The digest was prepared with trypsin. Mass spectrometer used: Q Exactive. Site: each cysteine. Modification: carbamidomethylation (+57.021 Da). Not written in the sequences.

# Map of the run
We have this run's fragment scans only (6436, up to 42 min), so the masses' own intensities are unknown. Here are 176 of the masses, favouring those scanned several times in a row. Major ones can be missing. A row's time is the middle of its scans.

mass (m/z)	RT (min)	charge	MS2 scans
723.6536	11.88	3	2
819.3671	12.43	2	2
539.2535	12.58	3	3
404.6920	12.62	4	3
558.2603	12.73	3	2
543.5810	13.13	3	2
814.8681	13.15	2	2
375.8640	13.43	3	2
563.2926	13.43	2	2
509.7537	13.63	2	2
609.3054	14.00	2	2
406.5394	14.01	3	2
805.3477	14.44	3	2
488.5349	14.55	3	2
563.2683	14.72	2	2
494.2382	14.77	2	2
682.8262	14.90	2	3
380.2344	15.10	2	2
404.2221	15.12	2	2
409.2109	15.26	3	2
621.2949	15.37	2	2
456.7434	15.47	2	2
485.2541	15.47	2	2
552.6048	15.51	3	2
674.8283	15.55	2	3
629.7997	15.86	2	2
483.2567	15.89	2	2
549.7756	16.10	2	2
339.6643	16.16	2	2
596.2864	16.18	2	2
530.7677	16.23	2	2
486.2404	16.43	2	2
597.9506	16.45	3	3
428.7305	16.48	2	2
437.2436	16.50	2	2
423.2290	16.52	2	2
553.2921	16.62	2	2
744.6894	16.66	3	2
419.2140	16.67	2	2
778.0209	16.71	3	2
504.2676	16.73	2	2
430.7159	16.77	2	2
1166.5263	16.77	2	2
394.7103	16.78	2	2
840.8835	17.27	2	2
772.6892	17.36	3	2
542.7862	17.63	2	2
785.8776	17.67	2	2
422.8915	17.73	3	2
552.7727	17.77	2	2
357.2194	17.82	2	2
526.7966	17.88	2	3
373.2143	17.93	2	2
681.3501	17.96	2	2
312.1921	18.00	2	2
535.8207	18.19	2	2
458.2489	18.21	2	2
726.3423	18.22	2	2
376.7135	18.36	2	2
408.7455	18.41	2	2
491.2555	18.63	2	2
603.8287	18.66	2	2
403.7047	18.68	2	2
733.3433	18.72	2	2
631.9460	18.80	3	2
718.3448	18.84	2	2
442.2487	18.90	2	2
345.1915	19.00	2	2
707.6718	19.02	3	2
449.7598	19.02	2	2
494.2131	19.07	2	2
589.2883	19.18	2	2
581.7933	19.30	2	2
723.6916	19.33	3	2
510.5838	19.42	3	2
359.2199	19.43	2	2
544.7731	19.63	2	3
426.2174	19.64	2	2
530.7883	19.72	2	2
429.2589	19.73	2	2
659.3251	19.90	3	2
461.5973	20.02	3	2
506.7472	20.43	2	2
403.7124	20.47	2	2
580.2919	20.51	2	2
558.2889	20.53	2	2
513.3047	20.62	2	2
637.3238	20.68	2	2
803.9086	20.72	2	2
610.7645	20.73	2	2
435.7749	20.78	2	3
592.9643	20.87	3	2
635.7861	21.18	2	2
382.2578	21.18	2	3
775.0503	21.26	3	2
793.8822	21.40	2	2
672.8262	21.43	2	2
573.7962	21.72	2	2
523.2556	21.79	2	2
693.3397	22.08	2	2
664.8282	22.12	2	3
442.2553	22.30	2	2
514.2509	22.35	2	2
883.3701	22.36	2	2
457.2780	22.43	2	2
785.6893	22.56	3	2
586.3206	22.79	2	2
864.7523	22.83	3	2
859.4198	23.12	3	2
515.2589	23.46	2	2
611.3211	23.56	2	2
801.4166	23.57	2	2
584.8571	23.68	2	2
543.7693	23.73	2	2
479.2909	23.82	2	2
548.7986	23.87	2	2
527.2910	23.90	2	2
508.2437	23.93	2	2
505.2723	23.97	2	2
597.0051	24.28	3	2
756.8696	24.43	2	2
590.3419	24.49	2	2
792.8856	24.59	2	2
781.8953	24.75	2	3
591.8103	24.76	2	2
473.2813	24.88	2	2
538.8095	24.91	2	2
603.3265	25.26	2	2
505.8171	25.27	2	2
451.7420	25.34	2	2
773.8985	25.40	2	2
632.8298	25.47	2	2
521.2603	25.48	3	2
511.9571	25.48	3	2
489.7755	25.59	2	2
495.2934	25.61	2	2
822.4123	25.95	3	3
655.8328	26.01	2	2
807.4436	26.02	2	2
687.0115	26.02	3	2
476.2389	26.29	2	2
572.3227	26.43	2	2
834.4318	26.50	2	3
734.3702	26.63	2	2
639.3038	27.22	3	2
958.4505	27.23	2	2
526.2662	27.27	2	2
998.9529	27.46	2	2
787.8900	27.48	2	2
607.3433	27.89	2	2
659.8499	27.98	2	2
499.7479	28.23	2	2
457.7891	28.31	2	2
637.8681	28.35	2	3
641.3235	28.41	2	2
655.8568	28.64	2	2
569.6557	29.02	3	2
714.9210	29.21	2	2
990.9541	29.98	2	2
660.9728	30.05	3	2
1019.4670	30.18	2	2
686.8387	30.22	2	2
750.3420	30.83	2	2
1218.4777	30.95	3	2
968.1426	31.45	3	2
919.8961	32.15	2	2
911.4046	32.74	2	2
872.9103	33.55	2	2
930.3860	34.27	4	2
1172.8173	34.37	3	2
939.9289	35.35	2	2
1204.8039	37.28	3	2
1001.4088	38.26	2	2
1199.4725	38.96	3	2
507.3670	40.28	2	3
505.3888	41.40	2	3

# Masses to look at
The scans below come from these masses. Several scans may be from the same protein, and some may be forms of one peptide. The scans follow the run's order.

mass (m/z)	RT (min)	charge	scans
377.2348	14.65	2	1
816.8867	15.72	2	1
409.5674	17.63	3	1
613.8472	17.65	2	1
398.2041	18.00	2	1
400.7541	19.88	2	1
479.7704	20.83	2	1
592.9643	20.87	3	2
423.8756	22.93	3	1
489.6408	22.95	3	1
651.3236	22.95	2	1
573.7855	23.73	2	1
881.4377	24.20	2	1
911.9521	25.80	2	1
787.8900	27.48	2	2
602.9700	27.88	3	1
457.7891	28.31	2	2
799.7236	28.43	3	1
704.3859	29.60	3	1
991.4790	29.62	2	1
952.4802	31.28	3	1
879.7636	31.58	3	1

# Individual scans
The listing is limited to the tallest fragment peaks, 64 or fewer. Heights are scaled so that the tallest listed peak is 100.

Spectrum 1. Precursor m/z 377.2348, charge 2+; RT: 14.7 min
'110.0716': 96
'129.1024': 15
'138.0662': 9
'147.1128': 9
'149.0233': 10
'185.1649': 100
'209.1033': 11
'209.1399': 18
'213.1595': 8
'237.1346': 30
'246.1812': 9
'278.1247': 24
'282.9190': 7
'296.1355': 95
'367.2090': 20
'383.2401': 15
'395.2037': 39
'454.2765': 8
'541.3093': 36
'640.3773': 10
Matched peaks:
- 147.1128: y1 +K
- 246.1812: y2 +V
- 383.2401: y3 +H
- 454.2765: y4 +A
- 541.3093: y5 +S
- 640.3773: y6 +V
- 213.1595: b2 +LV
- 129.1024: y1-18
- 185.1649: a2
- 209.1033: int(AH)
- 209.1399: int(HV-28)
- 237.1346: int(HV)
- 278.1247: int(SAH-18)
- 296.1355: int(SAH)
- 395.2037: int(VSAH)
- 110.0716: imm(H)
First choice: LVSAHVK
Posterior probability: 0.99

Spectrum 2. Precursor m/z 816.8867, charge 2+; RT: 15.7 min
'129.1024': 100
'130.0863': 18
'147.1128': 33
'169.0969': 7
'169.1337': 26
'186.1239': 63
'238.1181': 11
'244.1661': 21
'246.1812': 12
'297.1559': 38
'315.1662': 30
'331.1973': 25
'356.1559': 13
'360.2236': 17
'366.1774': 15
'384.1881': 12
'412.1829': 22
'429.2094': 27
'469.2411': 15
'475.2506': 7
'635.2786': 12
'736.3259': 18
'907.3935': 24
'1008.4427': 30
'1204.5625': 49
Matched peaks:
- 147.1128: y1 +K
- 246.1812: y2 +V
- 360.2236: y3 +N
- 475.2506: y4 +D
- 635.2786: y5 +C
- 736.3259: y6 +T
- 907.3935: y8 +GN
- 1008.4427: y9 +T
- 1204.5625: y11 +PV
- 186.1239: b2 +GK
- 315.1662: b3 +E
- 429.2094: b4 +N
- 129.1024: y1-18
- 130.0863: y1-17
- 169.0969: b2-17
- 297.1559: b3-18
- 412.1829: b4-17
- 469.2411: int(KENP)
First choice: GKENPVTGNTCDNVK
Posterior probability: 0.99

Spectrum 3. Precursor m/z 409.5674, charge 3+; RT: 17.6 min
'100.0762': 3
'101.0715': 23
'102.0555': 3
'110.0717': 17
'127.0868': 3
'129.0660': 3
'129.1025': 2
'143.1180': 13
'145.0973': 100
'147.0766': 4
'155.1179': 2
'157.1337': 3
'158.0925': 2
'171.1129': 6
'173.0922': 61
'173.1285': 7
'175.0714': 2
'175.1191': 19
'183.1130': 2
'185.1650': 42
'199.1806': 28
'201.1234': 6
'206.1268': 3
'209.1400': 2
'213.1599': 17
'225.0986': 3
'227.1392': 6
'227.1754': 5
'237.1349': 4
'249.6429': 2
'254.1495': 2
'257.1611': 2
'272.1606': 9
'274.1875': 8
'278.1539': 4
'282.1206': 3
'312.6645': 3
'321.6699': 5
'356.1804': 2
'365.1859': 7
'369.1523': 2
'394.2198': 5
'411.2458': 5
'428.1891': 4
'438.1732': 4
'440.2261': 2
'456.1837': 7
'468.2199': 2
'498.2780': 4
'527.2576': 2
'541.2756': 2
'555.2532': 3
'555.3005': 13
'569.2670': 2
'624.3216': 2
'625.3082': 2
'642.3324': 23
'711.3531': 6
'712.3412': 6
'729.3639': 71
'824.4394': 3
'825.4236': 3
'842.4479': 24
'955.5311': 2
Matched peaks:
- 175.1191: y1 +R
- 274.1875: y2 +V
- 411.2458: y3 +H
- 206.1268: y3^2+
- 498.2780: y4 +S
- 249.6429: y4^2+
- 555.3005: y5 +G
- 278.1539: y5^2+
- 642.3324: y6 +S
- 321.6699: y6^2+
- 729.3639: y7 +S
- 365.1859: y7^2+
- 842.4479: y8 +I
- 955.5311: y9 +I
- 173.0922: b2 +TA
- 272.1606: b3 +V
- 158.0925: y1-17
- 257.1611: y2-17
- 394.2198: y3-17
- 624.3216: y6-18
- 625.3082: y6-17
- 312.6645: y6-18^2+
- 711.3531: y7-18
- 712.3412: y7-17
- 356.1804: y7-18^2+
- 824.4394: y8-18
- 825.4236: y8-17
- 254.1495: b3-18
- 145.0973: a2
- 143.1180: int(AV-28)
- 147.0766: int(SS-28)
- 171.1129: int(AV)
- 173.1285: int(IS-28)
- 175.0714: int(SS)
- 183.1130: int(IS-18)
- 185.1650: int(VI-28)
- 199.1806: int(II-28)
- 201.1234: int(IS)
- 209.1400: int(HV-28)
- 213.1599: int(VI)
- 225.0986: int(SH)
- 227.1754: int(II)
- 237.1349: int(HV)
- 282.1206: int(GSH)
- 369.1523: int(SGSH)
- 110.0717: imm(H)
First choice: TAVIISSGSHVR
Posterior probability: 0.99

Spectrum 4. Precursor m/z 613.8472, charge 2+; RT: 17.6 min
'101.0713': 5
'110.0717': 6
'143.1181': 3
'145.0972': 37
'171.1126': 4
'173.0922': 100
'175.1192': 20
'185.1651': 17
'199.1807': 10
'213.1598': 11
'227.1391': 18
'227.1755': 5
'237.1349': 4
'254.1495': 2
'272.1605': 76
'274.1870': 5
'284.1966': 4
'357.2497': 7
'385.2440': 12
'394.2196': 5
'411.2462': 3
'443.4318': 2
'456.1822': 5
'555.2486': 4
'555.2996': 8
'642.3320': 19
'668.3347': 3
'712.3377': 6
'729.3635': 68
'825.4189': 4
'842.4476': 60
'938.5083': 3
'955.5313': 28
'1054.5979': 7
The same neutral mass as scan 3, at another charge and at about the same time. Shared peaks include scan 3's y1, y2, y3, y5, y6, y7, y8 and y9.
Matched peaks:
- 175.1192: y1 +R
- 274.1870: y2 +V
- 411.2462: y3 +H
- 555.2996: y5 +GS
- 642.3320: y6 +S
- 729.3635: y7 +S
- 842.4476: y8 +I
- 955.5313: y9 +I
- 1054.5979: y10 +V
- 173.0922: b2 +TA
- 272.1605: b3 +V
- 385.2440: b4 +I
- 394.2196: y3-17
- 712.3377: y7-17
- 825.4189: y8-17
- 938.5083: y9-17
- 254.1495: b3-18
- 145.0972: a2
- 357.2497: a4
- 143.1181: int(AV-28)
- 171.1126: int(AV)
- 185.1651: int(VI-28)
- 199.1807: int(II-28)
- 213.1598: int(VI)
- 227.1755: int(II)
- 237.1349: int(HV)
- 284.1966: int(AVI)
- 110.0717: imm(H)
First choice: TAVIISSGSHVR
Posterior probability: 0.99

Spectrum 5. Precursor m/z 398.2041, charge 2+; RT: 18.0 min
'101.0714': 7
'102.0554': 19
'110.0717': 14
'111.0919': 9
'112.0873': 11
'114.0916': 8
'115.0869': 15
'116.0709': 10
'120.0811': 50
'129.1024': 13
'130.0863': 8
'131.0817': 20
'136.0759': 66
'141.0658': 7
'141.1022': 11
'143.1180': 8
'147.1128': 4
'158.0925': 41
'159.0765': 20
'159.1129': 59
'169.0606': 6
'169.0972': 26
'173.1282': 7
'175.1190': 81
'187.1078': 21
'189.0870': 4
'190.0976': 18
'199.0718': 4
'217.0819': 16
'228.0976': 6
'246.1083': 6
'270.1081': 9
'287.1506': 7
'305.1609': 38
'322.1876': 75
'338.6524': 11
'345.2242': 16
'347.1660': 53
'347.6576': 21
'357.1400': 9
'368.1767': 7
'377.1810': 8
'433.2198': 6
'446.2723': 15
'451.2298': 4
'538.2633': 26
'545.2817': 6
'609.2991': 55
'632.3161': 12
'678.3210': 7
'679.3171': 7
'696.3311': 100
Matched peaks:
- 175.1190: y1 +R
- 322.1876: y2 +F
- 451.2298: y3 +E
- 538.2633: y4 +S
- 609.2991: y5 +A
- 696.3311: y6 +S
- 187.1078: b2 +VS
- 158.0925: y1-17
- 305.1609: y2-17
- 433.2198: y3-18
- 678.3210: y6-18
- 169.0972: b2-18
- 159.1129: a2
- 131.0817: int(SA-28)
- 141.0658: int(SA-18)
- 159.0765: int(SA)
- 189.0870: int(SE-28)
- 199.0718: int(SE-18)
- 217.0819: int(SE)
- 228.0976: int(SAS-18)
- 246.1083: int(SAS)
- 102.0554: imm(E)
- 112.0873: imm(R-17)
- 120.0811: imm(F)
First choice: VSASEFR
Posterior probability: 0.99

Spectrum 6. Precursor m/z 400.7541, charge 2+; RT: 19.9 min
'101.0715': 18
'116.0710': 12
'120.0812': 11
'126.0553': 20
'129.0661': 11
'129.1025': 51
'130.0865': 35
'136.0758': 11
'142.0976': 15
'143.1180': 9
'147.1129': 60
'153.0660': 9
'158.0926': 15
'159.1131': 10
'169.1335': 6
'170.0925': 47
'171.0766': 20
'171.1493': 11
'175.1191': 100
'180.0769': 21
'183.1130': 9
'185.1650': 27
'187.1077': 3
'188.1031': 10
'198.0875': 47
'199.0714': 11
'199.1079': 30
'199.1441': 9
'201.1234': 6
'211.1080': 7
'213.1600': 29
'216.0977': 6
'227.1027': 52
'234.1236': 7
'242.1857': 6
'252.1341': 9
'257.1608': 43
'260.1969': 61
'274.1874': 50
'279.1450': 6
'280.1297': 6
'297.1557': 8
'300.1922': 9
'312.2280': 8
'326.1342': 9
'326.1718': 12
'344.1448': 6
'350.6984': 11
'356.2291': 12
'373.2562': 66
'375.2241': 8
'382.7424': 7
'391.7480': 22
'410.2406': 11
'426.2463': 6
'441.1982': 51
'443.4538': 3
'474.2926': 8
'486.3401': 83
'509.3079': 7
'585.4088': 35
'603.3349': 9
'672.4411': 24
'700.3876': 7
Matched peaks:
- 175.1191: y1 +R
- 274.1874: y2 +V
- 373.2562: y3 +V
- 486.3401: y4 +L
- 585.4088: y5 +V
- 672.4411: y6 +S
- 216.0977: b2 +QS
- 158.0926: y1-17
- 257.1608: y2-17
- 356.2291: y3-17
- 198.0875: b2-18
- 199.0714: b2-17
- 297.1557: b3-18
- 410.2406: b4-18
- 509.3079: b5-18
- 101.0715: a1
- 188.1031: a2
- 391.7480: precursor-18^2+
- 159.1131: int(SV-28)
- 171.1493: int(VV-28)
- 185.1650: int(VL-28)
- 187.1077: int(SV)
- 199.1441: int(VV)
- 213.1600: int(VL)
- 300.1922: int(SVL)
- 312.2280: int(VLV)
First choice: QSVLVVR
Posterior probability: 0.99

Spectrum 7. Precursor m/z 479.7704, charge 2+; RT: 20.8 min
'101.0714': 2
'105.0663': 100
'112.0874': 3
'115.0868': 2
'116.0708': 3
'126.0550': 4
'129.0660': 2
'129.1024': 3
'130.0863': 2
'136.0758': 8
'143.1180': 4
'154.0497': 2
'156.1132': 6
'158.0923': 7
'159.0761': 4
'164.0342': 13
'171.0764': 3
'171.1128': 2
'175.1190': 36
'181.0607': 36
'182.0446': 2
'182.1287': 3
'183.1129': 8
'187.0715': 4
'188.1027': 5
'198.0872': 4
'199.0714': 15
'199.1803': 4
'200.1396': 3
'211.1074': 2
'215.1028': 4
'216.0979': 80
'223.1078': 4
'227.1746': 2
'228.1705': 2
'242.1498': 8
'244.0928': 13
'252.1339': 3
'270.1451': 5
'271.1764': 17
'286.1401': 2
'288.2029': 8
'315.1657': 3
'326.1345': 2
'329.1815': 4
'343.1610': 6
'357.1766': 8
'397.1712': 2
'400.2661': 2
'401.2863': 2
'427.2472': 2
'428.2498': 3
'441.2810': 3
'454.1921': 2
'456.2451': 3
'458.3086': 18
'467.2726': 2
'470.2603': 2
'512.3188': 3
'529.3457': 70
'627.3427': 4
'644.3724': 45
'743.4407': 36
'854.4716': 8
Matched peaks:
- 175.1190: y1 +R
- 288.2029: y2 +L
- 401.2863: y3 +I
- 458.3086: y4 +G
- 529.3457: y5 +A
- 644.3724: y6 +D
- 743.4407: y7 +V
- 216.0979: b2 +SQ
- 315.1657: b3 +V
- 158.0923: y1-17
- 271.1764: y2-17
- 441.2810: y4-17
- 512.3188: y5-17
- 627.3427: y6-17
- 854.4716: y8-17
- 427.2472: y8-18^2+
- 198.0872: b2-18
- 199.0714: b2-17
- 188.1027: a2
- 129.0660: int(AG)
- 143.1180: int(GI-28)
- 159.0761: int(DA-28)
- 171.1128: int(GI)
- 187.0715: int(DA)
- 199.1803: int(IL-28)
- 215.1028: int(VD)
- 227.1746: int(IL)
- 242.1498: int(AGI)
- 244.0928: int(DAG)
- 286.1401: int(VDA)
- 343.1610: int(QVD)
- 357.1766: int(DAGI)
- 101.0714: imm(Q)
- 112.0874: imm(R-17)
First choice: SQVDAGILR
Posterior probability: 0.99

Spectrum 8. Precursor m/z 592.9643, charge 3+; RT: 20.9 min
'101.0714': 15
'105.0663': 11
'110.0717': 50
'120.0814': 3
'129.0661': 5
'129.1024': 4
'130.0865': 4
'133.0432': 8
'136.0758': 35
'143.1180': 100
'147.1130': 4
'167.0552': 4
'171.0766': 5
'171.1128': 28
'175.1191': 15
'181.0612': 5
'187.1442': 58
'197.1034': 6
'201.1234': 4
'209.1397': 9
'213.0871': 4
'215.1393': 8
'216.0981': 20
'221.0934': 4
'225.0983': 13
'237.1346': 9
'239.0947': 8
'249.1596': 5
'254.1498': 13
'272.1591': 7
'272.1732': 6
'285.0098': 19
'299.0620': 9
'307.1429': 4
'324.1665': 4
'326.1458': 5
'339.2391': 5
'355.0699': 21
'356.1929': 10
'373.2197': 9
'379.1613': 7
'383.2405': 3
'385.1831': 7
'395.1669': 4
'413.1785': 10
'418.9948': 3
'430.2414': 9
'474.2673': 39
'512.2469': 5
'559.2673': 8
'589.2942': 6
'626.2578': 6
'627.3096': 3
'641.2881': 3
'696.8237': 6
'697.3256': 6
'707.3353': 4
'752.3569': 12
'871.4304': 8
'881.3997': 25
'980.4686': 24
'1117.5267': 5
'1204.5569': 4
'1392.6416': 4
Matched peaks:
- 175.1191: y1 +R
- 373.2197: y3 +PT
- 474.2673: y4 +T
- 589.2942: y5 +D
- 752.3569: y6 +Y
- 881.3997: y7 +E
- 980.4686: y8 +V
- 1117.5267: y9 +H
- 559.2673: y9^2+
- 1204.5569: y10 +S
- 1392.6416: y12 +ST
- 696.8237: y12^2+
- 171.1128: b2 +GI
- 272.1591: b3 +T
- 356.1929: y3-17
- 254.1498: b3-18
- 143.1180: a2
- 187.1442: int(IT-28)
- 197.1034: int(SH-28)
- 201.1234: int(IS)
- 209.1397: int(HV-28)
- 215.1393: int(IT)
- 225.0983: int(SH)
- 237.1346: int(HV)
- 324.1665: int(SHV)
- 326.1458: int(TSH)
- 413.1785: int(STSH)
- 110.0717: imm(H)
- 136.0758: imm(Y)
- 697.3256: y12^2+ 13C
First choice: GITISTSHVEYDTPTR
Posterior probability: 0.99

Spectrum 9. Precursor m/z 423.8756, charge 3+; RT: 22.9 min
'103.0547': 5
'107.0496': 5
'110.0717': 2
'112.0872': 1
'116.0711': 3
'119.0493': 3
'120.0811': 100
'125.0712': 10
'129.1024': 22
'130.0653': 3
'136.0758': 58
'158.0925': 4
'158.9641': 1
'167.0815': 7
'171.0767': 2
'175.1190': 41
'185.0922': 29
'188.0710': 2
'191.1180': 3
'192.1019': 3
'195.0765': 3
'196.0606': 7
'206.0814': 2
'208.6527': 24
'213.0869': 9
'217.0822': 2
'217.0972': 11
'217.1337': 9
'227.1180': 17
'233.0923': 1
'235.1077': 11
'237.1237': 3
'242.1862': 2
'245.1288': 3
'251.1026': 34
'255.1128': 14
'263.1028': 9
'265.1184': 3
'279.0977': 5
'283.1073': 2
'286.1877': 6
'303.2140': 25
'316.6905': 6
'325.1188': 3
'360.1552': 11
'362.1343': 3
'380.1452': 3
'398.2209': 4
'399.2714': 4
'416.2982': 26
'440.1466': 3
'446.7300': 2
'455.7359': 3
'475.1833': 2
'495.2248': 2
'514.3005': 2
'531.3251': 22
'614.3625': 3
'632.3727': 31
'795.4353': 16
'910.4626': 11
Matched peaks:
- 175.1190: y1 +R
- 303.2140: y2 +K
- 416.2982: y3 +L
- 208.6527: y3^2+
- 531.3251: y4 +D
- 632.3727: y5 +T
- 316.6905: y5^2+
- 795.4353: y6 +Y
- 398.2209: y6^2+
- 910.4626: y7 +D
- 455.7359: y7^2+
- 213.0869: b2 +DP
- 360.1552: b3 +F
- 475.1833: b4 +D
- 158.0925: y1-17
- 286.1877: y2-17
- 399.2714: y3-17
- 514.3005: y4-17
- 614.3625: y5-18
- 446.7300: y7-18^2+
- 195.0765: b2-18
- 185.0922: a2
- 217.0822: int(TD)
- 217.1337: int(PF-28)
- 235.1077: int(FD-28)
- 237.1237: int(YT-28)
- 242.1862: int(LK)
- 245.1288: int(PF)
- 251.1026: int(DY-28)
- 263.1028: int(FD)
- 265.1184: int(YT)
- 279.0977: int(DY)
- 362.1343: int(DYT-18)
- 380.1452: int(DYT)
- 112.0872: imm(R-17)
- 120.0811: imm(F)
- 136.0758: imm(Y)
First choice: DPFDYTDLKR
Posterior probability: 0.99

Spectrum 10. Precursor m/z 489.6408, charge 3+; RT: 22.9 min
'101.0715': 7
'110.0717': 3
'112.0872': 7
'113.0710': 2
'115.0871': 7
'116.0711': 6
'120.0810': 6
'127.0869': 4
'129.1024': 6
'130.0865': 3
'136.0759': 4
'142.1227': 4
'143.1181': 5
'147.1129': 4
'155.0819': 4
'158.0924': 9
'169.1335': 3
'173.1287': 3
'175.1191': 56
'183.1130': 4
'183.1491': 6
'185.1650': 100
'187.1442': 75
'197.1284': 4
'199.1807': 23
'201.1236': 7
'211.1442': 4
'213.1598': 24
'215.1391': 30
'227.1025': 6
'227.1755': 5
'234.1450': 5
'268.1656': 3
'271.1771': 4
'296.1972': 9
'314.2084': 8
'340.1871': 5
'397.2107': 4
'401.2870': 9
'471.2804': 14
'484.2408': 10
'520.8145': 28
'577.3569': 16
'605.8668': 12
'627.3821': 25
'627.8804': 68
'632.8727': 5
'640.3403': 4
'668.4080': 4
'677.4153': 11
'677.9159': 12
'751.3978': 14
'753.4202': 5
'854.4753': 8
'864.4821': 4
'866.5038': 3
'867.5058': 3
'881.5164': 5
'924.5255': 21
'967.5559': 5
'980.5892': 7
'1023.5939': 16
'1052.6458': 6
Matched peaks:
- 175.1191: y1 +R
- 401.2870: y3 +II
- 627.3821: y5 +PE
- 471.2804: y8^2+ +GTR
- 520.8145: y9^2+ +V
- 577.3569: y10^2+ +I
- 627.8804: y11^2+ +T
- 677.4153: y12^2+ +V
- 213.1598: b2 +IV
- 314.2084: b3 +T
- 158.0924: y1-17
- 271.1771: y2-17
- 867.5058: y7-17
- 924.5255: y8-17
- 1023.5939: y9-17
- 668.4080: y12-18^2+
- 296.1972: b3-18
- 185.1650: a2
- 173.1287: int(VT-28)
- 183.1130: int(VT-18)
- 187.1442: int(TI-28)
- 197.1284: int(TI-18)
- 201.1236: int(VT)
- 215.1391: int(TI)
- 227.1025: int(PE)
- 340.1871: int(PEI)
- 112.0872: imm(R-17)
- 677.9159: y12^2+ 13C
First choice: IVTIVGTRPEIIR
Posterior probability: 0.99
Likely co-fragmented peptide: ILGPLSYSK, 2+, precursor 489.29. Ions: y1 147.1129, b2 227.1755, y2 234.1450, y3 397.2107, y4 484.2408, y7 751.3978, y8 864.4821

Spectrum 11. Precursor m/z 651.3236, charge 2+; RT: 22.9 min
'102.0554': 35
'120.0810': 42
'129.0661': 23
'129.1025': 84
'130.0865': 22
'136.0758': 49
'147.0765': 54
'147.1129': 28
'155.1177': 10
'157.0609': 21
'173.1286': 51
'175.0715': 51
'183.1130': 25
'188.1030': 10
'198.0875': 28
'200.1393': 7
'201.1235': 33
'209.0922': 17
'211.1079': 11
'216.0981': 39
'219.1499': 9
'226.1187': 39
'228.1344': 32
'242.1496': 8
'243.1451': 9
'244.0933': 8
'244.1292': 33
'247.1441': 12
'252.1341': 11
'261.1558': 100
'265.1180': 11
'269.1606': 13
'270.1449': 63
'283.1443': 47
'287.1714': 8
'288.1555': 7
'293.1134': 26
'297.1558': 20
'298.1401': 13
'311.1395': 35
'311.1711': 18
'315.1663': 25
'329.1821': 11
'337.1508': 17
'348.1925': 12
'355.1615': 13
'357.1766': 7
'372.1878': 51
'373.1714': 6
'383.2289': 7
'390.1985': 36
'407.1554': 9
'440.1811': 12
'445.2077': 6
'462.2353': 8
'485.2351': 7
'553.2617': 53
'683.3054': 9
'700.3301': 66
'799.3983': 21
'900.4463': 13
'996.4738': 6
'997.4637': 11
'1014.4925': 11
Matched peaks:
- 147.1129: y1 +K
- 261.1558: y2 +N
- 390.1985: y3 +E
- 553.2617: y4 +Y
- 700.3301: y5 +F
- 799.3983: y6 +V
- 900.4463: y7 +T
- 1014.4925: y8 +N
- 175.0715: b2 +SS
- 288.1555: b3 +L
- 129.1025: y1-18
- 130.0865: y1-17
- 243.1451: y2-18
- 244.1292: y2-17
- 372.1878: y3-18
- 373.1714: y3-17
- 683.3054: y5-17
- 996.4738: y8-18
- 997.4637: y8-17
- 157.0609: b2-18
- 270.1449: b3-18
- 485.2351: b5-18
- 147.0765: a2
- 173.1286: int(SL-28)
- 183.1130: int(SL-18)
- 188.1030: int(NT-28)
- 198.0875: int(NT-18)
- 200.1393: int(LN-28)
- 201.1235: int(SL)
- 216.0981: int(NT)
- 219.1499: int(VF-28)
- 228.1344: int(LN)
- 244.0933: int(EN)
- 247.1441: int(VF)
- 265.1180: int(YE-28)
- 283.1443: int(FY-28)
- 293.1134: int(YE)
- 297.1558: int(SLN-18)
- 311.1395: int(FY)
- 311.1711: int(LNT-18)
- 315.1663: int(SLN)
- 329.1821: int(LNT)
- 348.1925: int(TVF)
- 407.1554: int(YEN)
- 440.1811: int(FYE)
- 462.2353: int(NTVF)
- 102.0554: imm(E)
- 120.0810: imm(F)
- 136.0758: imm(Y)
First choice: SSLNTVFYENK
Posterior probability: 0.99

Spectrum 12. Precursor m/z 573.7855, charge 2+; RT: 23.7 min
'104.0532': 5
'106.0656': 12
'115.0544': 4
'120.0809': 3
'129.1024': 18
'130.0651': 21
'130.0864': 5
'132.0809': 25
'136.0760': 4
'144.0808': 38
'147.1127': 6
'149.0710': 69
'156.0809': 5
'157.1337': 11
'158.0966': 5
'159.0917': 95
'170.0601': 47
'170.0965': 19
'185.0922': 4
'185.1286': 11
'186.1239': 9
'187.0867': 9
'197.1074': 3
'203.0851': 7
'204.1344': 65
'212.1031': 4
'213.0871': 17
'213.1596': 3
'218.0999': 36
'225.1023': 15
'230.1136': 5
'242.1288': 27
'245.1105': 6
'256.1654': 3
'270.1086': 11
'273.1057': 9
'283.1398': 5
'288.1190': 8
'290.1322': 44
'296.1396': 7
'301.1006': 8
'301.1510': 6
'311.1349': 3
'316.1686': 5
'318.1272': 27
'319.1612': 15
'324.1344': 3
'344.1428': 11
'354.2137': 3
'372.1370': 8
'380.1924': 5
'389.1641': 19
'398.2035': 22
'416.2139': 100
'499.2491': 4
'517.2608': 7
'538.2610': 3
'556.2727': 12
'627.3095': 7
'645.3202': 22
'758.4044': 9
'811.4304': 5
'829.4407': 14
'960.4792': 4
Matched peaks:
- 147.1127: y1 +K
- 204.1344: y2 +G
- 319.1612: y3 +D
- 416.2139: y4 +P
- 517.2608: y5 +T
- 645.3202: y7 +AG
- 758.4044: y8 +L
- 829.4407: y9 +A
- 960.4792: y10 +M
- 318.1272: b2 +WM
- 389.1641: b3 +A
- 129.1024: y1-18
- 130.0864: y1-17
- 186.1239: y2-18
- 301.1510: y3-18
- 398.2035: y4-18
- 499.2491: y5-18
- 556.2727: y6-18
- 627.3095: y7-18
- 811.4304: y9-18
- 290.1322: a2
- 157.1337: int(AL-28)
- 185.0922: int(PD-28)
- 185.1286: int(AL)
- 203.0851: int(MA)
- 212.1031: int(AGT-18)
- 213.0871: int(PD)
- 230.1136: int(AGT)
- 256.1654: int(ALA)
- 270.1086: int(PDG)
- 316.1686: int(MAL)
- 104.0532: imm(M)
- 159.0917: imm(W)
First choice: WMALAGTPDGK
Posterior probability: 0.99

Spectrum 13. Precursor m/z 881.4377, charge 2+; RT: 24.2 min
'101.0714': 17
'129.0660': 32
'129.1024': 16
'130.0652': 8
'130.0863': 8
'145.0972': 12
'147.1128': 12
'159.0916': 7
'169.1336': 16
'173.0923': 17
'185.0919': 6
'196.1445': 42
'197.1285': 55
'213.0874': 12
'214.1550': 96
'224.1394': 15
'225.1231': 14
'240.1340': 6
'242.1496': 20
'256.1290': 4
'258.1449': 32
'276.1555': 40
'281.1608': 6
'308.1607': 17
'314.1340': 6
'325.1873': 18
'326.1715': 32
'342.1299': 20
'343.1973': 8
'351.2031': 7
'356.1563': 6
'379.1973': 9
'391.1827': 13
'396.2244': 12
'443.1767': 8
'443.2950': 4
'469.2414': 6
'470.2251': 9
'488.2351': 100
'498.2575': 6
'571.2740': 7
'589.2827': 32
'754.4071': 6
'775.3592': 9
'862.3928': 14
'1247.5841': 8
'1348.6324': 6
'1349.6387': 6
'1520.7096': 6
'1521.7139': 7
Matched peaks:
- 147.1128: y1 +K
- 276.1555: y2 +E
- 391.1827: y3 +D
- 488.2351: y4 +P
- 589.2827: y5 +T
- 775.3592: y6 +W
- 862.3928: y7 +S
- 1247.5841: y12
- 1348.6324: y13 +T
- 1520.7096: y15 +TA
- 242.1496: b2 +QI
- 343.1973: b3 +T
- 129.1024: y1-18
- 130.0863: y1-17
- 258.1449: y2-18
- 470.2251: y4-18
- 571.2740: y5-18
- 224.1394: b2-18
- 225.1231: b2-17
- 325.1873: b3-18
- 326.1715: b3-17
- 396.2244: b4-18
- 498.2575: b5-17
- 101.0714: a1
- 214.1550: a2
- 145.0972: int(TA-28)
- 173.0923: int(TA)
- 185.0919: int(PD-28)
- 213.0874: int(PD)
- 314.1340: int(TPD)
- 342.1299: int(PDE)
- 443.1767: int(TPDE)
- 159.0916: imm(W)
- 1349.6387: y13 13C
- 1521.7139: y15 13C
First choice: QITATGGGTLSWTPDEK
Posterior probability: 0.99

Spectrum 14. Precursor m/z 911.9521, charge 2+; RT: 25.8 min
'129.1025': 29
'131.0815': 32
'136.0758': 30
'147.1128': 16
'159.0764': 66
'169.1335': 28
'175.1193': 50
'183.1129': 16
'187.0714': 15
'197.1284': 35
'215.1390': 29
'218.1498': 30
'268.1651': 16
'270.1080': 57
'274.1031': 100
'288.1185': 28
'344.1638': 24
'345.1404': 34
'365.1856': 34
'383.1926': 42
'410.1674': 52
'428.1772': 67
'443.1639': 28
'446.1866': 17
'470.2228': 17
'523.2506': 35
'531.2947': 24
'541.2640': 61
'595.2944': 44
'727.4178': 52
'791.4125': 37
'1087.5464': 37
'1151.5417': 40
Matched peaks:
- 147.1128: y1 +K
- 218.1498: y2 +A
- 365.1856: y3 +M(ox)
- 595.2944: y5 +MV
- 791.4125: y7 +PV
- 1151.5417: y11
- 159.0764: b2 +SA
- 274.1031: b3 +D
- 345.1404: b4 +A
- 446.1866: b5 +T
- 129.1025: y1-18
- 531.2947: y5-64
- 727.4178: y7-64
- 1087.5464: y11-64
- 428.1772: b5-18
- 541.2640: b6-18
- 131.0815: a2
- 169.1335: int(PV-28)
- 187.0714: int(AD)
- 197.1284: int(PV)
- 215.1390: int(TL)
- 268.1651: int(APV)
- 270.1080: int(DAT-18)
- 288.1185: int(DAT)
- 383.1926: int(DAPV)
First choice: SADATLLSSDAPVMVM(ox)AK
Posterior probability: 0.95

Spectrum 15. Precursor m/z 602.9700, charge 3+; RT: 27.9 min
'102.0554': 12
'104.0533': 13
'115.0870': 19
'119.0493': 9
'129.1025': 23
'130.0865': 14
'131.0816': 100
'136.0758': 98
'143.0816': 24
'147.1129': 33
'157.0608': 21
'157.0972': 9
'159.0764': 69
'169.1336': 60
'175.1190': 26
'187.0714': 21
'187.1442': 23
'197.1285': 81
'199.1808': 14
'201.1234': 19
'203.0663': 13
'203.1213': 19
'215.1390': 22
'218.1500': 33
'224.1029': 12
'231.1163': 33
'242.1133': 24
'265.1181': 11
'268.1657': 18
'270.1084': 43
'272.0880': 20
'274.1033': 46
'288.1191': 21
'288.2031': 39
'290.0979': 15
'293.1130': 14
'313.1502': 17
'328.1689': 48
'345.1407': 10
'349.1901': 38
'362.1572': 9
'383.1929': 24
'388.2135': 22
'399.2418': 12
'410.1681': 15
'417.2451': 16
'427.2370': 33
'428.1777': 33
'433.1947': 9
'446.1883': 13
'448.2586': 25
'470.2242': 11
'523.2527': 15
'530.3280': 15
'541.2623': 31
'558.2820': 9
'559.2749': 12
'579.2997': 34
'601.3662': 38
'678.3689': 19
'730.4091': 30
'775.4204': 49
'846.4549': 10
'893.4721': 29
Relative to scan 14, this peptide measures about 16.00 Da lighter. Recurring here: scan 14's b2, b3, b4, b5, y1 and y2. Moved by the same mass: scan 14's y3 to 349.1901, y5 to 579.2997, y7 to 775.4204.
Matched peaks:
- 147.1129: y1 +K
- 218.1500: y2 +A
- 349.1901: y3 +M
- 448.2586: y4 +V
- 579.2997: y5 +M
- 678.3689: y6 +V
- 775.4204: y7 +P
- 388.2135: y7^2+
- 846.4549: y8 +A
- 159.0764: b2 +SA
- 274.1033: b3 +D
- 345.1407: b4 +A
- 446.1883: b5 +T
- 559.2749: b6 +L
- 129.1025: y1-18
- 130.0865: y1-17
- 201.1234: y2-17
- 428.1777: b5-18
- 541.2623: b6-18
- 131.0816: a2
- 268.1657: int(APV)
- 270.1084: int(DAT-18)
- 272.0880: int(SSD-18)
- 288.1191: int(DAT)
- 290.0979: int(SSD)
- 328.1689: int(PVM)
- 362.1572: int(MVM)
- 383.1929: int(DAPV)
- 427.2370: int(PVMV)
- 433.1947: int(MVMA)
- 558.2820: int(PVMVM)
- 104.0533: imm(M)
First choice: SADATLLSSDAPVMVMAK
Posterior probability: 0.99
Likely co-fragmented peptide: AAVPSGASTGIYEALELR, 3+, precursor 602.32. Ions: b2 143.0816, y1 175.1190, y2 288.2031, y3 417.2451, y4 530.3280, y5 601.3662, y6 730.4091, y7 893.4721

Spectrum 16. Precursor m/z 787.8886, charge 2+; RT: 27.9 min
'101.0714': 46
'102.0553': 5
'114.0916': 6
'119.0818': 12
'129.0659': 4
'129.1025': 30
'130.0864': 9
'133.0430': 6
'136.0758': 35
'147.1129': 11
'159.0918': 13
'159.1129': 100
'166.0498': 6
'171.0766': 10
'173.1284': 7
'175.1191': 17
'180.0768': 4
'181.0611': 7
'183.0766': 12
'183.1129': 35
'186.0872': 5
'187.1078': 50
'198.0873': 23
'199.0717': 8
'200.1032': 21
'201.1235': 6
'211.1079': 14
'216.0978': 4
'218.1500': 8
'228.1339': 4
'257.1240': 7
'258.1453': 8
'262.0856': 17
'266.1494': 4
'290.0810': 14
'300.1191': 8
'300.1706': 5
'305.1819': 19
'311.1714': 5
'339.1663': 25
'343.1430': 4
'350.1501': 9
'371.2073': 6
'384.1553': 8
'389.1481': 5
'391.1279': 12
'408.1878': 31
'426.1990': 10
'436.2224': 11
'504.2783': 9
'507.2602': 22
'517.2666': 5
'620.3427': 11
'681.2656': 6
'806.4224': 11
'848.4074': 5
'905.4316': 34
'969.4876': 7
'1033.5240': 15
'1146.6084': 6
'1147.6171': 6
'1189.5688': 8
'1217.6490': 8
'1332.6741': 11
Matched peaks:
- 147.1129: y1 +K
- 218.1500: y2 +A
- 305.1819: y3 +S
- 436.2224: y4 +M
- 507.2602: y5 +A
- 620.3427: y6 +L
- 806.4224: y7 +W
- 969.4876: y8 +Y
- 1189.5688: y10 +GY
- 187.1078: b2 +SV
- 258.1453: b3 +A
- 129.1025: y1-18
- 130.0864: y1-17
- 201.1235: y2-17
- 426.1990: b5-17
- 159.1129: a2
- 257.1240: int(AQG)
- 371.2073: int(WLA)
- 384.1553: int(GYY)
- 101.0714: imm(Q)
- 136.0758: imm(Y)
- 159.0918: imm(W)
First choice: SVAQGYYWLAMSAK
Posterior probability: 0.99

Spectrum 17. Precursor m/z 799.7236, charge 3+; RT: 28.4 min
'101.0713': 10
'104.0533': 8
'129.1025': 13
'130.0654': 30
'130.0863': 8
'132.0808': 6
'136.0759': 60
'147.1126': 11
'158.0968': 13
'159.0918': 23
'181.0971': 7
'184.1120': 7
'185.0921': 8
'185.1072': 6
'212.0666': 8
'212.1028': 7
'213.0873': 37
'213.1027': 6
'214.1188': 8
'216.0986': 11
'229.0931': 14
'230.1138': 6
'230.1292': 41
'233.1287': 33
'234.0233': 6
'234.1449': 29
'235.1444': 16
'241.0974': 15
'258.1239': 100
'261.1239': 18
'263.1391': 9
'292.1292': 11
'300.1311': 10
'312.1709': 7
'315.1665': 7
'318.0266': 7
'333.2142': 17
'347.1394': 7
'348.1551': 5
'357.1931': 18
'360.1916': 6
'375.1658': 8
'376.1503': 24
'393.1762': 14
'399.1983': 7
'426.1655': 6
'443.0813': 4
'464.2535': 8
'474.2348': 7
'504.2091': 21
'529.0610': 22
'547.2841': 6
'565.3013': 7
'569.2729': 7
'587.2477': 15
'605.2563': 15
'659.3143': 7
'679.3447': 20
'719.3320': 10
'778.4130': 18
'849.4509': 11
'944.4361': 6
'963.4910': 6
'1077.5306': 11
Matched peaks:
- 147.1126: y1 +K
- 234.1449: y2 +S
- 333.2142: y3 +V
- 464.2535: y4 +M
- 565.3013: y5 +T
- 679.3447: y6 +N
- 778.4130: y7 +V
- 849.4509: y8 +A
- 963.4910: y9 +N
- 1077.5306: y10 +N
- 258.1239: b2 +WA
- 357.1931: b3 +V
- 569.2729: b5 +PD
- 129.1025: y1-18
- 130.0863: y1-17
- 230.1292: a2
- 185.0921: int(PD-28)
- 212.1028: int(QT-18)
- 213.0873: int(PD)
- 214.1188: int(VN)
- 216.0986: int(NT)
- 229.0931: int(NN)
- 230.1138: int(QT)
- 233.1287: int(PY-28)
- 235.1444: int(YV-28)
- 261.1239: int(PY)
- 263.1391: int(YV)
- 292.1292: int(YQ)
- 300.1311: int(NNA)
- 315.1665: int(VNT)
- 347.1394: int(NTM)
- 360.1916: int(PYV)
- 375.1658: int(YQT-18)
- 376.1503: int(PDY)
- 393.1762: int(YQT)
- 399.1983: int(VNNA)
- 474.2348: int(PYVN)
- 504.2091: int(PDYQ)
- 605.2563: int(PDYQT)
- 659.3143: int(PYVNNA)
- 101.0713: imm(Q)
- 104.0533: imm(M)
- 136.0759: imm(Y)
- 159.0918: imm(W)
First choice: WAVPDYQTPYVNNAVNTMVSK
Posterior probability: 0.99

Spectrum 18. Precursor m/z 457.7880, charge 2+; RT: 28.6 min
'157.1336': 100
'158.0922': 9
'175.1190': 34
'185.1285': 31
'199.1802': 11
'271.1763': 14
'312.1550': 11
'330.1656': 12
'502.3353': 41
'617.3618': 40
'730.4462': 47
Matched peaks:
- 175.1190: y1 +R
- 502.3353: y4 +TLL
- 617.3618: y5 +D
- 730.4462: y6 +L
- 185.1285: b2 +AL
- 158.0922: y1-17
- 271.1763: y2-17
- 157.1336: a2
- 312.1550: int(LDT-18)
- 330.1656: int(LDT)
First choice: ALLDTLLR
Posterior probability: 0.99

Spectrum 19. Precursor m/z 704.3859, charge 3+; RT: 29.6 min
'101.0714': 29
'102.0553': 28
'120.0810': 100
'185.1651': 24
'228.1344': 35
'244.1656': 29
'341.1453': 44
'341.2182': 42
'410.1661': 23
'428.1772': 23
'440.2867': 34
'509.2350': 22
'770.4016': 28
Matched peaks:
- 244.1656: y2 +PK
- 770.4016: y7
- 341.2182: b3 +IVQ
- 440.2867: b4 +V
- 185.1651: a2
- 228.1344: int(VQ)
- 341.1453: int(PQD)
- 428.1772: int(PQDS)
- 101.0714: imm(Q)
- 102.0553: imm(E)
- 120.0810: imm(F)
First choice: IVQVIGAVVDAEFPQDSVPK
Posterior probability: 0.60

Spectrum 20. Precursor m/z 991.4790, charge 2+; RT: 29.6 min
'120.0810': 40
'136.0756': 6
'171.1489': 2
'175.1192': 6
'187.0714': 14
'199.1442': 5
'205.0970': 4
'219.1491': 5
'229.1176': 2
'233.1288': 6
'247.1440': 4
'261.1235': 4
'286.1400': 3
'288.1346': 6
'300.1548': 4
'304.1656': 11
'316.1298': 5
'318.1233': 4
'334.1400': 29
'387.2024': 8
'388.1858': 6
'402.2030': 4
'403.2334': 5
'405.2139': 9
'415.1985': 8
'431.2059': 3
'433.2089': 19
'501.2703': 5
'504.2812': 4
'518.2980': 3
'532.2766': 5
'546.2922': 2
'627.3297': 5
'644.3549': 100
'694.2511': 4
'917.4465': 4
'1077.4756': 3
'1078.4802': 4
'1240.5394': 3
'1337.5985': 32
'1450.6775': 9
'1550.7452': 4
Matched peaks:
- 175.1192: y1 +R
- 644.3549: y5
- 917.4465: y8 +SAD
- 1077.4756: y9 +C
- 1240.5394: y10 +Y
- 1337.5985: y11 +P
- 1450.6775: y12 +L
- 187.0714: b2 +EG
- 334.1400: b3 +F
- 433.2089: b4 +V
- 532.2766: b5 +V
- 318.1233: y2-17
- 431.2059: y3-17
- 627.3297: y5-17
- 316.1298: b3-18
- 415.1985: b4-18
- 405.2139: a4
- 504.2812: a5
- 171.1489: int(VV-28)
- 199.1442: int(VV)
- 205.0970: int(GF)
- 219.1491: int(FV-28)
- 233.1288: int(PY-28)
- 247.1440: int(FV)
- 261.1235: int(PY)
- 304.1656: int(GFV)
- 403.2334: int(GFVV)
- 694.2511: int(PYCSAD)
- 120.0810: imm(F)
- 136.0756: imm(Y)
- 1078.4802: y9 13C
First choice: EGFVVLPYCSADPVLCR
Posterior probability: 0.99

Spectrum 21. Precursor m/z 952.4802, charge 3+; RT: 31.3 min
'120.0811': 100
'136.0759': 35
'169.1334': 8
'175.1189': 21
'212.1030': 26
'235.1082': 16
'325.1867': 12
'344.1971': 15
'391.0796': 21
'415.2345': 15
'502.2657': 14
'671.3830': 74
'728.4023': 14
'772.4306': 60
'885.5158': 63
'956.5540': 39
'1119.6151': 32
Matched peaks:
- 175.1189: y1 +R
- 671.3830: y6
- 772.4306: y7 +T
- 885.5158: y8 +I
- 956.5540: y9 +A
- 1119.6151: y10 +Y
- 235.1082: b2 +FS
- 212.1030: int(PN)
- 325.1867: int(PNI)
- 344.1971: int(PVF)
- 415.2345: int(PVFA)
- 120.0811: imm(F)
- 136.0759: imm(Y)
First choice: FSNNDTGVSPVFALGTEYAITPNIATR
Posterior probability: 0.90

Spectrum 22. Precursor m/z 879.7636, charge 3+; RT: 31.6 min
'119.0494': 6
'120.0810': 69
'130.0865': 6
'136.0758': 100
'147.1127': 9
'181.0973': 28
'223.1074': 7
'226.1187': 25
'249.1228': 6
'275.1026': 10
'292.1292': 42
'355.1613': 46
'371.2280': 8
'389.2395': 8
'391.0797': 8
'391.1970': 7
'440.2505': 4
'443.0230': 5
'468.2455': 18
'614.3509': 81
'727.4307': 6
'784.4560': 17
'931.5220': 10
Matched peaks:
- 147.1127: y1 +K
- 389.2395: y3 +EI
- 614.3509: y5 +PQ
- 727.4307: y6 +I
- 784.4560: y7 +G
- 931.5220: y8 +F
- 292.1292: b2 +YQ
- 391.1970: b3 +V
- 130.0865: y1-17
- 371.2280: y3-18
- 275.1026: b2-17
- 226.1187: int(PQ)
- 249.1228: int(TF)
- 355.1613: int(PQE)
- 468.2455: int(IPQE)
- 120.0810: imm(F)
- 136.0758: imm(Y)
First choice: YQVSGDNTELTFTSYFGIPQEIK
Posterior probability: 0.90

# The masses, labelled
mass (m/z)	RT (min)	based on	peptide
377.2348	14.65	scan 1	LVSAHVK
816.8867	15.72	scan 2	GKENPVTGNTCDNVK
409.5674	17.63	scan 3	TAVIISSGSHVR
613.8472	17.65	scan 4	TAVIISSGSHVR
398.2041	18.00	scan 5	VSASEFR
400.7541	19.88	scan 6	QSVLVVR
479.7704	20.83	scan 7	SQVDAGILR
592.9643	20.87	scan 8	GITISTSHVEYDTPTR
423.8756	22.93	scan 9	DPFDYTDLKR
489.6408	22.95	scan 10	IVTIVGTRPEIIR
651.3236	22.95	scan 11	SSLNTVFYENK
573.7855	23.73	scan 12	WMALAGTPDGK
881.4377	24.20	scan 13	QITATGGGTLSWTPDEK
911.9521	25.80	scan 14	SADATLLSSDAPVMVM(ox)AK
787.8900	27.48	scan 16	SVAQGYYWLAMSAK
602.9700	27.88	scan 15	SADATLLSSDAPVMVMAK
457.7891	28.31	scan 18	ALLDTLLR
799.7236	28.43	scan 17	WAVPDYQTPYVNNAVNTMVSK
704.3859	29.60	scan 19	IVQVIGAVVDAEFPQDSVPK (uncertain)
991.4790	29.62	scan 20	EGFVVLPYCSADPVLCR
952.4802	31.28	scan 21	FSNNDTGVSPVFALGTEYAITPNIATR
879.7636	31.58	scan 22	YQVSGDNTELTFTSYFGIPQEIK